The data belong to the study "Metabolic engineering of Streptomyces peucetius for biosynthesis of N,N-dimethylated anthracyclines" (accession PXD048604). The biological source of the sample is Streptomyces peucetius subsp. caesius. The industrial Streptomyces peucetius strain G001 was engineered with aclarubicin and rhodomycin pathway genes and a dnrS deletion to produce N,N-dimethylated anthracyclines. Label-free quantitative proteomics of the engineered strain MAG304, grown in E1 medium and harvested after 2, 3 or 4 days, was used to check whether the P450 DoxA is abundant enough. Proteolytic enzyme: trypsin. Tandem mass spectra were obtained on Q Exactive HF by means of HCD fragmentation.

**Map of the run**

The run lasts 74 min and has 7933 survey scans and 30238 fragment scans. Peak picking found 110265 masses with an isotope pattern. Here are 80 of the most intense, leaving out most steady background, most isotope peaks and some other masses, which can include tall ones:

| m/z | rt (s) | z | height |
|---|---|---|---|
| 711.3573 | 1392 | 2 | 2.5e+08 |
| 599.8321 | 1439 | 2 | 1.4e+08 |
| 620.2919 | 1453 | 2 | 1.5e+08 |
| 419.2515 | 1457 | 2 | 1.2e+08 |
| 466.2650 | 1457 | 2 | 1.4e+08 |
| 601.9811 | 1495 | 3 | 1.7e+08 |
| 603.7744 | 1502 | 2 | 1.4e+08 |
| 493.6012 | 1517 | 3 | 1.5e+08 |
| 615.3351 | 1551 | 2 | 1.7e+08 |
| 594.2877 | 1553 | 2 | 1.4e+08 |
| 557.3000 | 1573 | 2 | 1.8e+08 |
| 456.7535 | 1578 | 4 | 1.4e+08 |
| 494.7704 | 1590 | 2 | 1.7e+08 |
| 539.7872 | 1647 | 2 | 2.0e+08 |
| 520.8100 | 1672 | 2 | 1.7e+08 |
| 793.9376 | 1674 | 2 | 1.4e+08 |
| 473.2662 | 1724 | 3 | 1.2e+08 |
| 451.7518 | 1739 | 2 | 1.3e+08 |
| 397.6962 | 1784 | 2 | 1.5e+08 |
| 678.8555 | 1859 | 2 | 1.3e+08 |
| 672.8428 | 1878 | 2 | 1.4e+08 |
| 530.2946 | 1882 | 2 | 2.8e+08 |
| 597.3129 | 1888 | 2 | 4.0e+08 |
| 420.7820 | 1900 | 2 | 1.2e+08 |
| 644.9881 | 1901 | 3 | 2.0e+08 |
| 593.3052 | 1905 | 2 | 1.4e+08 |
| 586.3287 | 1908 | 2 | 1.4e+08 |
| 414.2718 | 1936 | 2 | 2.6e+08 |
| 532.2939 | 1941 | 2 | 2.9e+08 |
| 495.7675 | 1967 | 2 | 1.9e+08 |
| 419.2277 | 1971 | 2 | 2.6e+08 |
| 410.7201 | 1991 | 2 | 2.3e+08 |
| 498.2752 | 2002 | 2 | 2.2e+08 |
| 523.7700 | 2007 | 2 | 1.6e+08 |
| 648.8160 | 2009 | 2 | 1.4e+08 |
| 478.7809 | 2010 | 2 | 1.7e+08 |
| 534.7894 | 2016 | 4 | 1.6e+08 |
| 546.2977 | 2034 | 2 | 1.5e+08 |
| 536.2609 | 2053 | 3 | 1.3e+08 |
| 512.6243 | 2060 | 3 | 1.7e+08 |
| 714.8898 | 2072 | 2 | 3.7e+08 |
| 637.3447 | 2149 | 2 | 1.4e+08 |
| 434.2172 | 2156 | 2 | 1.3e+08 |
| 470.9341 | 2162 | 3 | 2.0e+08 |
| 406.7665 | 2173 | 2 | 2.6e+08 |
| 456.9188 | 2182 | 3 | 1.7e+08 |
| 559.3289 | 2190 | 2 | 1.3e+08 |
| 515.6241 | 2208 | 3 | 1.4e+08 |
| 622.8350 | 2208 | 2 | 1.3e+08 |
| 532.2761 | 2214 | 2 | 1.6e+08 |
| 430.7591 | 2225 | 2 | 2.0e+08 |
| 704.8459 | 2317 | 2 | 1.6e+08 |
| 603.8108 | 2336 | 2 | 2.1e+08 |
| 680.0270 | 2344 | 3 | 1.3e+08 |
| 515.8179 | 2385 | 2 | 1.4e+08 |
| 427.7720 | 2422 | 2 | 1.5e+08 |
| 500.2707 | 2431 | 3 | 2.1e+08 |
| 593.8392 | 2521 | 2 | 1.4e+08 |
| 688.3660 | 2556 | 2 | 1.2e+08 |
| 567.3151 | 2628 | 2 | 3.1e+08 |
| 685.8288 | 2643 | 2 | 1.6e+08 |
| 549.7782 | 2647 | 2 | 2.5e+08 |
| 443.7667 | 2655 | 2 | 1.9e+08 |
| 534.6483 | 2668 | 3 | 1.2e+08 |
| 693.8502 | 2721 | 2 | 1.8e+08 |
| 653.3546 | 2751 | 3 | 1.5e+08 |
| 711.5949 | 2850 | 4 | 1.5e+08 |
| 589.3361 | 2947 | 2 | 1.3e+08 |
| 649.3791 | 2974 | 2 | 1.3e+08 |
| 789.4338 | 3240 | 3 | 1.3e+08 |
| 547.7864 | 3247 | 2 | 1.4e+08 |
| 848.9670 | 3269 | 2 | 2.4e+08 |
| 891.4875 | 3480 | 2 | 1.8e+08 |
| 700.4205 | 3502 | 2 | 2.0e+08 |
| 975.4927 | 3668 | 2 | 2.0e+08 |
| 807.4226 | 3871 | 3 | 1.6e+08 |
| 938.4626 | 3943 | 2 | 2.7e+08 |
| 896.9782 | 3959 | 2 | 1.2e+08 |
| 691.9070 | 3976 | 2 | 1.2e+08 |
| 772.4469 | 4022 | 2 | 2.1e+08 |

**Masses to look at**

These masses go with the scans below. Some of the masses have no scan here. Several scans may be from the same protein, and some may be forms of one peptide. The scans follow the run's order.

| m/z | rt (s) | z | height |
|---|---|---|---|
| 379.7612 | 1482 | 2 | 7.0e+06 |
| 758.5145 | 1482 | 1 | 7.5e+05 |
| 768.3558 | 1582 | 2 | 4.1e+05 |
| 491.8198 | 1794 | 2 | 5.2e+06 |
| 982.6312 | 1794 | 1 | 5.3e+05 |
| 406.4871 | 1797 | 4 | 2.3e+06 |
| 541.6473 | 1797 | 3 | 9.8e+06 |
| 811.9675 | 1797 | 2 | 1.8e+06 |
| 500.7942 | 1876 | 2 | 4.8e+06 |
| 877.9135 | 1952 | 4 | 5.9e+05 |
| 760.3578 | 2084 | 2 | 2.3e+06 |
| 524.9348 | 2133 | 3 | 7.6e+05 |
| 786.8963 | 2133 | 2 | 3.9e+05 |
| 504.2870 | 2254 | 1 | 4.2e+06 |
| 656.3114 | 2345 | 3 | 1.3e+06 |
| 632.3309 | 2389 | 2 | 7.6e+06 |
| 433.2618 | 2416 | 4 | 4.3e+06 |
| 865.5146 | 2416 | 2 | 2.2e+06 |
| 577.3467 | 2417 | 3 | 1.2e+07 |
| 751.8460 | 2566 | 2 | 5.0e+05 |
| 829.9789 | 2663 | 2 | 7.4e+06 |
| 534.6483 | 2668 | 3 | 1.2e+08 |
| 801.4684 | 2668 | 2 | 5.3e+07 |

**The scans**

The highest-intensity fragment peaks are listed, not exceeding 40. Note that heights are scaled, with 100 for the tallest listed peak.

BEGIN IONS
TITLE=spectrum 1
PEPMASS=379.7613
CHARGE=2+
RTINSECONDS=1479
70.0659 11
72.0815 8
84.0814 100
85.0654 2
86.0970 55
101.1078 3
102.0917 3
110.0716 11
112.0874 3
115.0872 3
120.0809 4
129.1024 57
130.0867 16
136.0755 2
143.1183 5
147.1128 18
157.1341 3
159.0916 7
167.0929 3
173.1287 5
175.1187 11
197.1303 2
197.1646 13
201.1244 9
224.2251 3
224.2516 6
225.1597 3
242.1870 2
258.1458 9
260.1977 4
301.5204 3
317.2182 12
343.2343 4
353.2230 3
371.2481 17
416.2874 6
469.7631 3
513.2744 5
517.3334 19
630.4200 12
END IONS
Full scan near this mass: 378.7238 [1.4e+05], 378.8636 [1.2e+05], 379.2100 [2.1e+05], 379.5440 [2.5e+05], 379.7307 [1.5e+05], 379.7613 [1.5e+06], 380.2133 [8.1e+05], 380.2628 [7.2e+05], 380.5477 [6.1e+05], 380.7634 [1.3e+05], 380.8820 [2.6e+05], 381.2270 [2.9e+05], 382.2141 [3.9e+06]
Call: KITVGIK 0.99
Marked peaks:
| m/z | ion |
|---|---|
| 72.0815 | Imm-V |
| 84.0814 | Imm-K-NH3 |
| 86.0970 | Imm-L/I |
| 101.1078 | a1 |
| 129.1024 | y1-H2O |
| 130.0867 | y1-NH3 |
| 147.1128 | y1 |
| 225.1597 | b2-NH3 |
| 242.1870 | b2 |
| 258.1458 | internal TVG |
| 260.1977 | y2 |
| 317.2182 | y3 |
| 343.2343 | b3 |
| 371.2481 | parent-NH3++ |
| 416.2874 | y4 |
| 517.3334 | y5 |
| 630.4200 | y6 |

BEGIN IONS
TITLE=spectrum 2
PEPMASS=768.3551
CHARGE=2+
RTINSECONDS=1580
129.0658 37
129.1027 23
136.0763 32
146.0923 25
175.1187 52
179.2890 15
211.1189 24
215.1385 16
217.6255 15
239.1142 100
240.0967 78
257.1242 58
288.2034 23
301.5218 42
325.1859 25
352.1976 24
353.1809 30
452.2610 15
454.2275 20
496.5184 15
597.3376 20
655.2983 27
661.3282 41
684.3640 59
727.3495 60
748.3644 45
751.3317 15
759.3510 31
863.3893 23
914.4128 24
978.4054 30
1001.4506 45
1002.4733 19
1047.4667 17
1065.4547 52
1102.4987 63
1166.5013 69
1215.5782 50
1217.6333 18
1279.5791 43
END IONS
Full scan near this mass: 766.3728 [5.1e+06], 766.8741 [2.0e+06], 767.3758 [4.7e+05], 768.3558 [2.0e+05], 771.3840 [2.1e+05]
Call: QQITSDDSPM[Oxidation]EIR 0.99
Marked peaks:
| m/z | ion |
|---|---|
| 175.1187 | y1 |
| 215.1385 | internal IT |
| 239.1142 | b2-H2O |
| 240.0967 | b2-NH3 |
| 257.1242 | b2 |
| 288.2034 | y2 |
| 352.1976 | b3-H2O |
| 353.1809 | b3-NH3 |
| 454.2275 | b4-NH3 |
| 597.3376 | y5-CH4SO |
| 655.2983 | b6-H2O |
| 661.3282 | y5 |
| 684.3640 | y6-CH4SO |
| 748.3644 | y6 |
| 759.3510 | parent-H2O++ |
| 863.3893 | y7 |
| 978.4054 | y8 |
| 1001.4506 | y9-CH4SO |
| 1065.4547 | y9 |
| 1102.4987 | y10-CH4SO |
| 1166.5013 | y10 |
| 1215.5782 | y11-CH4SO |
| 1279.5791 | y11 |

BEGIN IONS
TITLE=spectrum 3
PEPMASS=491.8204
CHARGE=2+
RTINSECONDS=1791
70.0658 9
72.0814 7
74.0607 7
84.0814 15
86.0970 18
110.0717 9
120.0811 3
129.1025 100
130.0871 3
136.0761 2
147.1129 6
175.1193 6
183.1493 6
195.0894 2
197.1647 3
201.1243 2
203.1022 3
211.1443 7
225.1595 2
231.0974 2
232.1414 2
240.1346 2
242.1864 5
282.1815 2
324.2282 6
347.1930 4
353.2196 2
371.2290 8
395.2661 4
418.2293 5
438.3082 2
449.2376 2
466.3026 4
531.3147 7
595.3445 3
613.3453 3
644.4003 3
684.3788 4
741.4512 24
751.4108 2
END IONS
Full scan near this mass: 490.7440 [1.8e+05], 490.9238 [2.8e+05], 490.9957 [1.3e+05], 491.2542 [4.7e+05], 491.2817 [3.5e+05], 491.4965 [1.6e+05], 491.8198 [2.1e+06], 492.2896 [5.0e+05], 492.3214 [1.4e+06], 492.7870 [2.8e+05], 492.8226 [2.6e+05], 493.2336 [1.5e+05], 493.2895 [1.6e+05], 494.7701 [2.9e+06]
Call: LKPLLAAEK 0.99
Marked peaks:
| m/z | ion |
|---|---|
| 70.0658 | Imm-P |
| 84.0814 | Imm-K-NH3 |
| 86.0970 | Imm-L/I |
| 129.1025 | y1-H2O |
| 130.0871 | y1-NH3 |
| 147.1129 | y1 |
| 225.1595 | b2-NH3 |
| 242.1864 | b2 |
| 324.2282 | internal PLL |
| 347.1930 | y3 |
| 371.2290 | y7++ |
| 395.2661 | internal PLLA |
| 418.2293 | y4 |
| 466.3026 | internal PLLAA |
| 531.3147 | y5 |
| 595.3445 | internal PLLAAE |
| 644.4003 | y6 |
| 741.4512 | y7 |

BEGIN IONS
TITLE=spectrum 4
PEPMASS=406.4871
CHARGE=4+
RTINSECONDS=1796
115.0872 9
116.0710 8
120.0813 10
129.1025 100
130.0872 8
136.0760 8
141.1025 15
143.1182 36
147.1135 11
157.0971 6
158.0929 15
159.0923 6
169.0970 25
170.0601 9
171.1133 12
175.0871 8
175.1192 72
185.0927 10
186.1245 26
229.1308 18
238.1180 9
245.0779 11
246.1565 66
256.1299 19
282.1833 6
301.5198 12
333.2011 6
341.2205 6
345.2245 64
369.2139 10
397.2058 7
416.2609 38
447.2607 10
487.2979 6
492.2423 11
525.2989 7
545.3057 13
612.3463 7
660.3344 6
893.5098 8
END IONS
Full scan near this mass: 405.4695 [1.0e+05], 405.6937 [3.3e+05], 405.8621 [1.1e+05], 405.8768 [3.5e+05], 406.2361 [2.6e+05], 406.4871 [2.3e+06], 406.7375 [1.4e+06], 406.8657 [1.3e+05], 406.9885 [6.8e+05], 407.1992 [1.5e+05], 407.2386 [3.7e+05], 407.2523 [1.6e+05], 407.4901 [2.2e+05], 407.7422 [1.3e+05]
Call: GKPSALKPAIDEAVAR 0.90
Marked peaks:
| m/z | ion |
|---|---|
| 143.1182 | internal AV-CO |
| 157.0971 | internal PS-CO |
| 158.0929 | y1-NH3 |
| 169.0970 | b2-NH3 |
| 171.1133 | internal AV |
| 175.1192 | y1 |
| 185.0927 | internal PS |
| 186.1245 | b2 |
| 229.1308 | y2-NH3 |
| 238.1180 | internal PSA-H2O |
| 245.0779 | internal DE |
| 246.1565 | y2 |
| 256.1299 | internal PSA |
| 282.1833 | internal PAI |
| 333.2011 | b7-NH3++ |
| 345.2245 | y3 |
| 369.2139 | internal PSAL |
| 397.2058 | internal PAID |
| 416.2609 | y4 |
| 545.3057 | y5 |
| 660.3344 | y6 |

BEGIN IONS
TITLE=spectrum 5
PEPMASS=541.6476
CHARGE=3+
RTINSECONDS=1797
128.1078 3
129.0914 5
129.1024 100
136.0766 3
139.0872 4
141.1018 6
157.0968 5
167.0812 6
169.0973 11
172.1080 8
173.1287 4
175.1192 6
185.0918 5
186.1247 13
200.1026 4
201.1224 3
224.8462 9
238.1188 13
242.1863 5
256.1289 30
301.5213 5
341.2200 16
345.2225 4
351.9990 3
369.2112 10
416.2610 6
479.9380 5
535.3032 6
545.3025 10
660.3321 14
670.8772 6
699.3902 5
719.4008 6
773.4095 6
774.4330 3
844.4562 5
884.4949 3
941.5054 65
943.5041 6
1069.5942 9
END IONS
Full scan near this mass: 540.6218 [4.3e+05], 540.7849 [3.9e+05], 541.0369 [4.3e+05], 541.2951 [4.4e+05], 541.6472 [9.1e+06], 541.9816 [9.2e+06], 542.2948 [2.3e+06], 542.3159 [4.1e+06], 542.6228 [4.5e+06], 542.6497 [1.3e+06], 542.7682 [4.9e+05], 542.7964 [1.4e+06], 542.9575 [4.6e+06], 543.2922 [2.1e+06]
Same neutral mass as scan 4, in a different charge state and at about the same time. Recurring here: that scan's b2, y1, y3, y4, y5 and y6.
Call: GKPSALKPAIDEAVAR 0.99
Marked peaks:
| m/z | ion |
|---|---|
| 169.0973 | b2-NH3 |
| 175.1192 | y1 |
| 186.1247 | b2 |
| 238.1188 | internal PSA-H2O |
| 256.1289 | internal PSA |
| 345.2225 | y3 |
| 369.2112 | internal PSAL |
| 416.2610 | y4 |
| 479.9380 | y14+++ |
| 535.3032 | y10++ |
| 545.3025 | y5 |
| 660.3321 | y6 |
| 670.8772 | y13++ |
| 719.4008 | y14++ |
| 773.4095 | y7 |
| 844.4562 | y8 |
| 941.5054 | y9 |
| 1069.5942 | y10 |

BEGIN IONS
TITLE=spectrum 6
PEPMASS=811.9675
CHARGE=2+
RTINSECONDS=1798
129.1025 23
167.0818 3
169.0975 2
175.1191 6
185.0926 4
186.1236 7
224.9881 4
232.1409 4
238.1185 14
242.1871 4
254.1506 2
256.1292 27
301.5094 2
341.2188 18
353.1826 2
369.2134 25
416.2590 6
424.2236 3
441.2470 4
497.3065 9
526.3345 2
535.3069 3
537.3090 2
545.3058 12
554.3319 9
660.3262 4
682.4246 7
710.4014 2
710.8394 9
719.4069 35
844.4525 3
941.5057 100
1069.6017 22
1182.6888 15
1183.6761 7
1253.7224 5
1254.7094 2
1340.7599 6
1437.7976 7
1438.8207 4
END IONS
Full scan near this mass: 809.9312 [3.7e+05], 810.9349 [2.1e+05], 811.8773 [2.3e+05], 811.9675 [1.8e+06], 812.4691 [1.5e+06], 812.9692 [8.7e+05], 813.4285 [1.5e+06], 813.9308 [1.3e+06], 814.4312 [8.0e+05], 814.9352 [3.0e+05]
The same neutral mass as scan 5, in a different charge state and at about the same time. The peaks in common include scan 5's y4, y5, y6, y8, y9, y10, y10++ and y14++.
Call: GKPSALKPAIDEAVAR 0.99
Marked peaks:
| m/z | ion |
|---|---|
| 167.0818 | internal PS-H2O |
| 169.0975 | b2-NH3 |
| 175.1191 | y1 |
| 185.0926 | internal PS |
| 186.1236 | b2 |
| 238.1185 | internal PSA-H2O |
| 242.1871 | internal LK |
| 256.1292 | internal PSA |
| 353.1826 | b4-NH3 |
| 369.2134 | internal PSAL |
| 416.2590 | y4 |
| 424.2236 | b5-NH3 |
| 441.2470 | b5 |
| 497.3065 | internal PSALK |
| 526.3345 | a6 |
| 535.3069 | y10++ |
| 537.3090 | b6-NH3 |
| 545.3058 | y5 |
| 554.3319 | b6 |
| 660.3262 | y6 |
| 682.4246 | b7 |
| 710.4014 | y14-H2O++ |
| 719.4069 | y14++ |
| 844.4525 | y8 |
| 941.5057 | y9 |
| 1069.6017 | y10 |
| 1182.6888 | y11 |
| 1253.7224 | y12 |
| 1340.7599 | y13 |
| 1437.7976 | y14 |

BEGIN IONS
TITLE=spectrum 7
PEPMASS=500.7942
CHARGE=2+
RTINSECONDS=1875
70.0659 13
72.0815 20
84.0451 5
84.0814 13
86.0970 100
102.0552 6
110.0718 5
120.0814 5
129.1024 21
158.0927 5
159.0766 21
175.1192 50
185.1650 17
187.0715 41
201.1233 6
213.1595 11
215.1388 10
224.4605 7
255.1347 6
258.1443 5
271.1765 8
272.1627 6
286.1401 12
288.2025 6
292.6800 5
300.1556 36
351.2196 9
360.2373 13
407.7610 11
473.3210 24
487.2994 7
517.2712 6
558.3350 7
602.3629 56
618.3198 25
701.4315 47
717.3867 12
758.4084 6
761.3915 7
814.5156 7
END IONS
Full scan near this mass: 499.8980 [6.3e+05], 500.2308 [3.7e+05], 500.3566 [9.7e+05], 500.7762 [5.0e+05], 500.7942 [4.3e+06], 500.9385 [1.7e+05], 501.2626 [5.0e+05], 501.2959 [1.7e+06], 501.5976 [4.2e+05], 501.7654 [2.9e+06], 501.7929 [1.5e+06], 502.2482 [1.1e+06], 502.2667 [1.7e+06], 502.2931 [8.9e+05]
Call: DALVELGKR 0.99
Marked peaks:
| m/z | ion |
|---|---|
| 72.0815 | Imm-V |
| 84.0451 | Imm-E-H2O |
| 84.0814 | Imm-K-NH3 |
| 86.0970 | Imm-L/I |
| 102.0552 | Imm-E |
| 158.0927 | y1-NH3 |
| 159.0766 | a2 |
| 175.1192 | y1 |
| 185.1650 | internal LV-CO |
| 187.0715 | b2 |
| 213.1595 | internal LV |
| 272.1627 | a3 |
| 292.6800 | y5-H2O++ |
| 300.1556 | b3 |
| 351.2196 | y6++ |
| 360.2373 | y3 |
| 407.7610 | y7++ |
| 473.3210 | y4 |
| 602.3629 | y5 |
| 701.4315 | y6 |
| 814.5156 | y7 |

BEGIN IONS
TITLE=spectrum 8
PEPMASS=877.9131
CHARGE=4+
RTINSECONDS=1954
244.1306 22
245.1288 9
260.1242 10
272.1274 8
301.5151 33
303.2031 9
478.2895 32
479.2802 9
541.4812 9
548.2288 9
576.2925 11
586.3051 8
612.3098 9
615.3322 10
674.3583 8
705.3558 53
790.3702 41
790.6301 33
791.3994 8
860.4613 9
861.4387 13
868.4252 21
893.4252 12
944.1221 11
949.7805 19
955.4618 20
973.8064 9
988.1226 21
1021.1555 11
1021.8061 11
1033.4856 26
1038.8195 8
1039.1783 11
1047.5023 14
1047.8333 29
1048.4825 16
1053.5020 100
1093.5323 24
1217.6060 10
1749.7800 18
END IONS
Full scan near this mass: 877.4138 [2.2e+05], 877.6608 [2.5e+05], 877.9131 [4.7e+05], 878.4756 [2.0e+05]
Call: unidentified

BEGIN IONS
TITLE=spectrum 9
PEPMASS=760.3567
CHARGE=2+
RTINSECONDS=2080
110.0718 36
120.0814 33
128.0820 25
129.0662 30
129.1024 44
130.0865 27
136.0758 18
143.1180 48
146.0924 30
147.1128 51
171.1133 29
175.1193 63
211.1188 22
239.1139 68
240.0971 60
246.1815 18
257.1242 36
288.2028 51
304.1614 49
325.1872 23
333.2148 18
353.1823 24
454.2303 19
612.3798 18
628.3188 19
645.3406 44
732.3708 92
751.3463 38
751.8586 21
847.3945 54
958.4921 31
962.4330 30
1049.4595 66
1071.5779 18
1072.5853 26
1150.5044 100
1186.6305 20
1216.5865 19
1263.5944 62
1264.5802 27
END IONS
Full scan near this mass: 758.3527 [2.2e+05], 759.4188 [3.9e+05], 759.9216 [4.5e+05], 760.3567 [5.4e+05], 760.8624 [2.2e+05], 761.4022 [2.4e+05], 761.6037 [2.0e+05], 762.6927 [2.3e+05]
Compared with scan 2, this peptide measures about 16.00 Da lighter. Shared peaks include that scan's b2, y1 and y2. Moved by the same mass: that scan's y5 to 645.3406, y6 to 732.3708, y7 to 847.3945, y9 to 1049.4595, y10 to 1150.5044.
Call: QQITSDDSPMEIR 0.99
Marked peaks:
| m/z | ion |
|---|---|
| 175.1193 | y1 |
| 239.1139 | b2-H2O |
| 240.0971 | b2-NH3 |
| 257.1242 | b2 |
| 288.2028 | y2 |
| 353.1823 | b3-NH3 |
| 454.2303 | b4-NH3 |
| 628.3188 | y5-NH3 |
| 645.3406 | y5 |
| 732.3708 | y6 |
| 751.3463 | parent-H2O++ |
| 847.3945 | y7 |
| 962.4330 | y8 |
| 1049.4595 | y9 |
| 1150.5044 | y10 |
| 1263.5944 | y11 |

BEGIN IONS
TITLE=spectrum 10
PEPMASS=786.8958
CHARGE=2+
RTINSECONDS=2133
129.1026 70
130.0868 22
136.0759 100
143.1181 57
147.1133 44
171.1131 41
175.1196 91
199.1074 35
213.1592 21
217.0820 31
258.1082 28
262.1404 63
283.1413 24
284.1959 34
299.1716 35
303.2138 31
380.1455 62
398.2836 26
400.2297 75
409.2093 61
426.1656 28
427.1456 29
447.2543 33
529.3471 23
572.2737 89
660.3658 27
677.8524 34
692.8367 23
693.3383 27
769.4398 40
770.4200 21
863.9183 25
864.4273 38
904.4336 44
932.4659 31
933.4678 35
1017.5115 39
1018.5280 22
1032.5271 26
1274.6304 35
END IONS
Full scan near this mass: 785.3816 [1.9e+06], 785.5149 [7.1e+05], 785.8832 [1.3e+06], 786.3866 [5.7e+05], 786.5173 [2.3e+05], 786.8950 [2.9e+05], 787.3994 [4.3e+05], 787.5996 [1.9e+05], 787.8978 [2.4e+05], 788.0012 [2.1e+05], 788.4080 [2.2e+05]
Call: AVQEQLEDELDRK 0.99
Marked peaks:
| m/z | ion |
|---|---|
| 129.1026 | y1-H2O |
| 130.0868 | y1-NH3 |
| 143.1181 | a2 |
| 147.1133 | y1 |
| 171.1131 | b2 |
| 299.1716 | b3 |
| 303.2138 | y2 |
| 400.2297 | y3-H2O |
| 660.3658 | y5 |
| 692.8367 | y11-H2O++ |
| 693.3383 | y11-NH3++ |
| 904.4336 | y7 |
| 1017.5115 | y8 |
| 1274.6304 | y10 |

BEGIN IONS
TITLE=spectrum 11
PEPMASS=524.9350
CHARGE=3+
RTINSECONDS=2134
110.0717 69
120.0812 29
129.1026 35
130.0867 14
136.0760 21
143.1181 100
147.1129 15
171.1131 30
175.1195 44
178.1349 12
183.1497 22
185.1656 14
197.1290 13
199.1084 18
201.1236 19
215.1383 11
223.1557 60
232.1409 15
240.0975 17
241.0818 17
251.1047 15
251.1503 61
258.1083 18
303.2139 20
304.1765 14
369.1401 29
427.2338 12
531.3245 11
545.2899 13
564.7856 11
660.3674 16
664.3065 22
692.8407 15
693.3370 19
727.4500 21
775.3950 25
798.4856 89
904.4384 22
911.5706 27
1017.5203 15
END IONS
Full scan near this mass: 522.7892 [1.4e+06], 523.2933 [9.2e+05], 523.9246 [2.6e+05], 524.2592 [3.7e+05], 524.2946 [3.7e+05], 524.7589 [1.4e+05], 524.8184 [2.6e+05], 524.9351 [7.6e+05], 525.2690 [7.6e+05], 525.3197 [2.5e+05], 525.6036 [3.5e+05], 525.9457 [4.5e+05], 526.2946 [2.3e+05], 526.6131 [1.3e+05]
The same neutral mass as scan 10, at another charge and at about the same time. Recurring here: scan 10's b2, y1, y2, y5, y7 and y8.
Call: AVQEQLEDELDRK 0.99
Marked peaks:
| m/z | ion |
|---|---|
| 129.1026 | y1-H2O |
| 130.0867 | y1-NH3 |
| 143.1181 | a2 |
| 147.1129 | y1 |
| 171.1131 | b2 |
| 303.2139 | y2 |
| 531.3245 | y4 |
| 564.7856 | y9-NH3++ |
| 660.3674 | y5 |
| 692.8407 | y11-H2O++ |
| 693.3370 | y11-NH3++ |
| 775.3950 | y6 |
| 904.4384 | y7 |
| 1017.5203 | y8 |

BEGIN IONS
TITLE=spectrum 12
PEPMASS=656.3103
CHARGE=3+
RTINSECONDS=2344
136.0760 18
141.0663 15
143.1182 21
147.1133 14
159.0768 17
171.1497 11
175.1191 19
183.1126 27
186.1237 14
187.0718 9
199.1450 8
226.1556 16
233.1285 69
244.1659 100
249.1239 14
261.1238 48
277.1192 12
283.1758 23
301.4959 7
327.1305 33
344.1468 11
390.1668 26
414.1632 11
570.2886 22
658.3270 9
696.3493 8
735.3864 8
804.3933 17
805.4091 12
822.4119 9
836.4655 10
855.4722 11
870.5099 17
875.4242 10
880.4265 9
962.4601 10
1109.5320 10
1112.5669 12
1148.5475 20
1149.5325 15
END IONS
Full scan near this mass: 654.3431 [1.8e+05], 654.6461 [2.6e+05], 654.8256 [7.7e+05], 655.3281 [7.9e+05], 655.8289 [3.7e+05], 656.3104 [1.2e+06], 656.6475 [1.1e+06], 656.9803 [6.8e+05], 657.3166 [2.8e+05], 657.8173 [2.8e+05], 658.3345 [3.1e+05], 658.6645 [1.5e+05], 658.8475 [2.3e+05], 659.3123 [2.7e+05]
Call: GEPYEPGKFSAFSPNDPK 0.99
Marked peaks:
| m/z | ion |
|---|---|
| 136.0760 | Imm-Y |
| 147.1133 | y1 |
| 159.0768 | a2 |
| 187.0718 | b2 |
| 226.1556 | y2-H2O |
| 244.1659 | y2 |
| 283.1758 | internal PGK |
| 327.1305 | internal PND |
| 390.1668 | internal EPY |
| 414.1632 | internal SPND |
| 570.2886 | y5 |
| 696.3493 | y13++ |
| 804.3933 | y7 |
| 875.4242 | y8 |
| 962.4601 | y9 |
| 1109.5320 | y10 |

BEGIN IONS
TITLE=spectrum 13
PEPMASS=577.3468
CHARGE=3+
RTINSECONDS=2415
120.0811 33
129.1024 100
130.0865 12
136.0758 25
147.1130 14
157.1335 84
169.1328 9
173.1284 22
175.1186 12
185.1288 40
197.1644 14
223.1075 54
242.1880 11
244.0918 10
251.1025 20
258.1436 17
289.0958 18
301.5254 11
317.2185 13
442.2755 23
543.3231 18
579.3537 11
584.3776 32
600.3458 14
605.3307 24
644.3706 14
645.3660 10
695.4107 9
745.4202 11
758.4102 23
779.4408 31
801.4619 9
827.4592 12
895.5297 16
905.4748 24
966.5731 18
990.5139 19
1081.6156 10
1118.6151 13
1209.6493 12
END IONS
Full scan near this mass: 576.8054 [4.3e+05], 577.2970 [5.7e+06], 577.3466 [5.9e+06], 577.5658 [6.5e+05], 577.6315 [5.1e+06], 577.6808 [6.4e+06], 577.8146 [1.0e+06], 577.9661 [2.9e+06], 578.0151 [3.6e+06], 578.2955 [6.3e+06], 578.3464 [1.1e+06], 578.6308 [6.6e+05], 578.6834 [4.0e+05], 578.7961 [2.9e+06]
Relative to scan 1, the neutral mass is about 971.51 Da heavier. Recurring here: that scan's b2, y1 and y3.
Call: KITVGIKYDQPGLGLK 0.99
Marked peaks:
| m/z | ion |
|---|---|
| 129.1024 | y1-H2O |
| 130.0865 | y1-NH3 |
| 136.0758 | Imm-Y |
| 147.1130 | y1 |
| 242.1880 | b2 |
| 317.2185 | y3 |
| 584.3776 | y6 |
| 695.4107 | y7-NH3 |
| 801.4619 | y15++ |
| 827.4592 | y8 |
| 990.5139 | y9 |
| 1118.6151 | y10 |

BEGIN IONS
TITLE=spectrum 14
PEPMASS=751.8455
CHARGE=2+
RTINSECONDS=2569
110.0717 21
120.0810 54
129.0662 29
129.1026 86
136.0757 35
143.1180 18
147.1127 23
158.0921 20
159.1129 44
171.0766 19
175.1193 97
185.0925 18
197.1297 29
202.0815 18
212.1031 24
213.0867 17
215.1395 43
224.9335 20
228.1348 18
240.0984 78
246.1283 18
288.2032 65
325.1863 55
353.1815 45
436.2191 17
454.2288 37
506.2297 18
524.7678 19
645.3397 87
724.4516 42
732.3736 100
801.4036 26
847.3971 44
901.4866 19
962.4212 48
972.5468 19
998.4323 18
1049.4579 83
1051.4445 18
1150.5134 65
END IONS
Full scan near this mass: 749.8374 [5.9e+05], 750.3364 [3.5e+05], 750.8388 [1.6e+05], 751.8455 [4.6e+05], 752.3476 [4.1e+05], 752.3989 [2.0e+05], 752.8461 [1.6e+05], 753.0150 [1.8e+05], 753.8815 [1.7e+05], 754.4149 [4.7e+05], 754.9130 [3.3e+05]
Compared with scan 9, the neutral mass is about 17.02 Da lighter. The peaks in common include scan 9's y1, y2, y5, y6, y7, y8, y9 and y10. Moved by the same mass: scan 9's b2 to 240.0984.
Call: [Gln->pyro-Glu]-QQITSDDSPMEIR 0.99
Marked peaks:
| m/z | ion |
|---|---|
| 158.0921 | y1-NH3 |
| 175.1193 | y1 |
| 185.0925 | internal SP |
| 197.1297 | internal IT-H2O |
| 212.1031 | a2 |
| 215.1395 | internal IT |
| 240.0984 | b2 |
| 288.2032 | y2 |
| 325.1863 | a3 |
| 353.1815 | b3 |
| 436.2191 | b4-H2O |
| 454.2288 | b4 |
| 645.3397 | y5 |
| 732.3736 | y6 |
| 847.3971 | y7 |
| 962.4212 | y8 |
| 1049.4579 | y9 |
| 1150.5134 | y10 |

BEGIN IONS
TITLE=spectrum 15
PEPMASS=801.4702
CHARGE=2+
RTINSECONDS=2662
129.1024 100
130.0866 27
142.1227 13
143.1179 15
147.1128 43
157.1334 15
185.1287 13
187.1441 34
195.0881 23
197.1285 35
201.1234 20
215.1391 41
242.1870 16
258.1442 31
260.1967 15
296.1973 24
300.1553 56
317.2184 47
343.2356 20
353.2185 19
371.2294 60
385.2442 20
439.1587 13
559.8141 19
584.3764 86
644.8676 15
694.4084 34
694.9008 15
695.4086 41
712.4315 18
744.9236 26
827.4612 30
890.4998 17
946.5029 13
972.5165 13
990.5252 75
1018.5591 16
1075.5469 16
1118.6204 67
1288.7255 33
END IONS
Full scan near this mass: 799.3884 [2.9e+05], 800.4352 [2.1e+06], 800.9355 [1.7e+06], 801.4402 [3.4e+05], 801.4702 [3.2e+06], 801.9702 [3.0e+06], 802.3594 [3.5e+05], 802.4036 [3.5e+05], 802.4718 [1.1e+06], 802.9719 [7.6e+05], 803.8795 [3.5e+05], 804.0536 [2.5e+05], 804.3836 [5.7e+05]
Compared with scan 13, this peptide measures about 128.09 Da lighter. Shared peaks include scan 13's y1, y3, y6, y8, y9 and y10.
Call: ITVGIKYDQPGLGLK 0.99
Marked peaks:
| m/z | ion |
|---|---|
| 129.1024 | y1-H2O |
| 130.0866 | y1-NH3 |
| 147.1128 | y1 |
| 187.1441 | a2 |
| 197.1285 | b2-H2O |
| 201.1234 | internal TV |
| 215.1391 | b2 |
| 242.1870 | y2-H2O |
| 258.1442 | internal TVG |
| 260.1967 | y2 |
| 296.1973 | b3-H2O |
| 317.2184 | y3 |
| 343.2356 | a4 |
| 353.2185 | b4-H2O |
| 371.2294 | b4 |
| 559.8141 | y10++ |
| 584.3764 | y6 |
| 644.8676 | y12++ |
| 695.4086 | y7-NH3 |
| 712.4315 | y7 |
| 744.9236 | y14++ |
| 827.4612 | y8 |
| 890.4998 | b8 |
| 972.5165 | y9-H2O |
| 990.5252 | y9 |
| 1018.5591 | b9 |
| 1118.6204 | y10 |
| 1288.7255 | y12 |

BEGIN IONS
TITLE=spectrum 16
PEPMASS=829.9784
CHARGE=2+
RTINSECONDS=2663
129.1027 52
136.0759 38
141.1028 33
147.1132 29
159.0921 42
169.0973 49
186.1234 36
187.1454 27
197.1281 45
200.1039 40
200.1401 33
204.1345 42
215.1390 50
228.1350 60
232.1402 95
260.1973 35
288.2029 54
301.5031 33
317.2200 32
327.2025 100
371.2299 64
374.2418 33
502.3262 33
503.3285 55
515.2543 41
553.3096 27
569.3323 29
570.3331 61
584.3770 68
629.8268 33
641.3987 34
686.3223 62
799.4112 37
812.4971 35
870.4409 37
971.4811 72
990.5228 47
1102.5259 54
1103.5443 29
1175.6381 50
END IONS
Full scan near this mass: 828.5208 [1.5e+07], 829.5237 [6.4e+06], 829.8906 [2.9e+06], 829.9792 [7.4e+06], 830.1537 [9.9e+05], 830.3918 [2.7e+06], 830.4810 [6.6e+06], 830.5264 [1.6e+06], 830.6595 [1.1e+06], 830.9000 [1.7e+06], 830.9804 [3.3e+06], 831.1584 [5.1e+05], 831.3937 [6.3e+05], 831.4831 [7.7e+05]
Relative to scan 15, the neutral mass is about 57.02 Da heavier. Recurring here: that scan's b2, b4, y1, y2, y3, y6 and y9. Moved by the same mass: that scan's y10 to 1175.6381.
Call: ITVGIK[Carbamidomethyl]YDQPGLGLK 0.75
Marked peaks:
| m/z | ion |
|---|---|
| 129.1027 | y1-H2O |
| 136.0759 | Imm-Y |
| 147.1132 | y1 |
| 187.1454 | a2 |
| 197.1281 | b2-H2O |
| 215.1390 | b2 |
| 228.1350 | internal GLG |
| 260.1973 | y2 |
| 317.2200 | y3 |
| 371.2299 | b4 |
| 584.3770 | y6 |
| 990.5228 | y9 |
| 1175.6381 | y10 |

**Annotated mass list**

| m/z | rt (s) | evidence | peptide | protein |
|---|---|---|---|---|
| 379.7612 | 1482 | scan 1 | KITVGIK | Glutamate ABC transporter substrate-binding protein (A0ABY6ICR7) |
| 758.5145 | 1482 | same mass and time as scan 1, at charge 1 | KITVGIK | Glutamate ABC transporter substrate-binding protein (A0ABY6ICR7) |
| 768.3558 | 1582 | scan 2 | QQITSDDSPM[Oxidation]EIR | - |
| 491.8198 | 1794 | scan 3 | LKPLLAAEK | - |
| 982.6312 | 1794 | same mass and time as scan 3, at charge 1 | LKPLLAAEK | - |
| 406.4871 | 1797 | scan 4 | GKPSALKPAIDEAVAR | - |
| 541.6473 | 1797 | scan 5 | GKPSALKPAIDEAVAR | - |
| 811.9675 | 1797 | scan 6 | GKPSALKPAIDEAVAR | - |
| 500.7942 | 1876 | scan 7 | DALVELGKR | - |
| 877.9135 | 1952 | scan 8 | unknown | - |
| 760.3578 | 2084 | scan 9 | QQITSDDSPMEIR | - |
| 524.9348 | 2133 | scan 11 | AVQEQLEDELDRK | - |
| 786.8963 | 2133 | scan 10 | AVQEQLEDELDRK | - |
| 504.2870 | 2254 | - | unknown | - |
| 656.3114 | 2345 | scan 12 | GEPYEPGKFSAFSPNDPK | - |
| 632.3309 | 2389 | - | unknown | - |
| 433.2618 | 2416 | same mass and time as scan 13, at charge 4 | KITVGIKYDQPGLGLK | Glutamate ABC transporter substrate-binding protein (A0ABY6ICR7) |
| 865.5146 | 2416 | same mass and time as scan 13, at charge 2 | KITVGIKYDQPGLGLK | Glutamate ABC transporter substrate-binding protein (A0ABY6ICR7) |
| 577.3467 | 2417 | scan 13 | KITVGIKYDQPGLGLK | Glutamate ABC transporter substrate-binding protein (A0ABY6ICR7) |
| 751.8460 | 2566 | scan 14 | [Gln->pyro-Glu]-QQITSDDSPMEIR | - |
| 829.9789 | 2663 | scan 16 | ITVGIK[Carbamidomethyl]YDQPGLGLK (uncertain) | Glutamate ABC transporter substrate-binding protein (A0ABY6ICR7), if the peptide is right |
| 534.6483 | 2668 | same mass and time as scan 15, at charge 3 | ITVGIKYDQPGLGLK | Glutamate ABC transporter substrate-binding protein (A0ABY6ICR7) |
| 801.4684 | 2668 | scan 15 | ITVGIKYDQPGLGLK | Glutamate ABC transporter substrate-binding protein (A0ABY6ICR7) |

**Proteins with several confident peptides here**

- Scans 1, 13 and 15: 3 peptides of Glutamate ABC transporter substrate-binding protein (OGH68_27325, A0ABY6ICR7). These scans cover residues 40-55 of its 280 residues. Scan 16 may belong here too.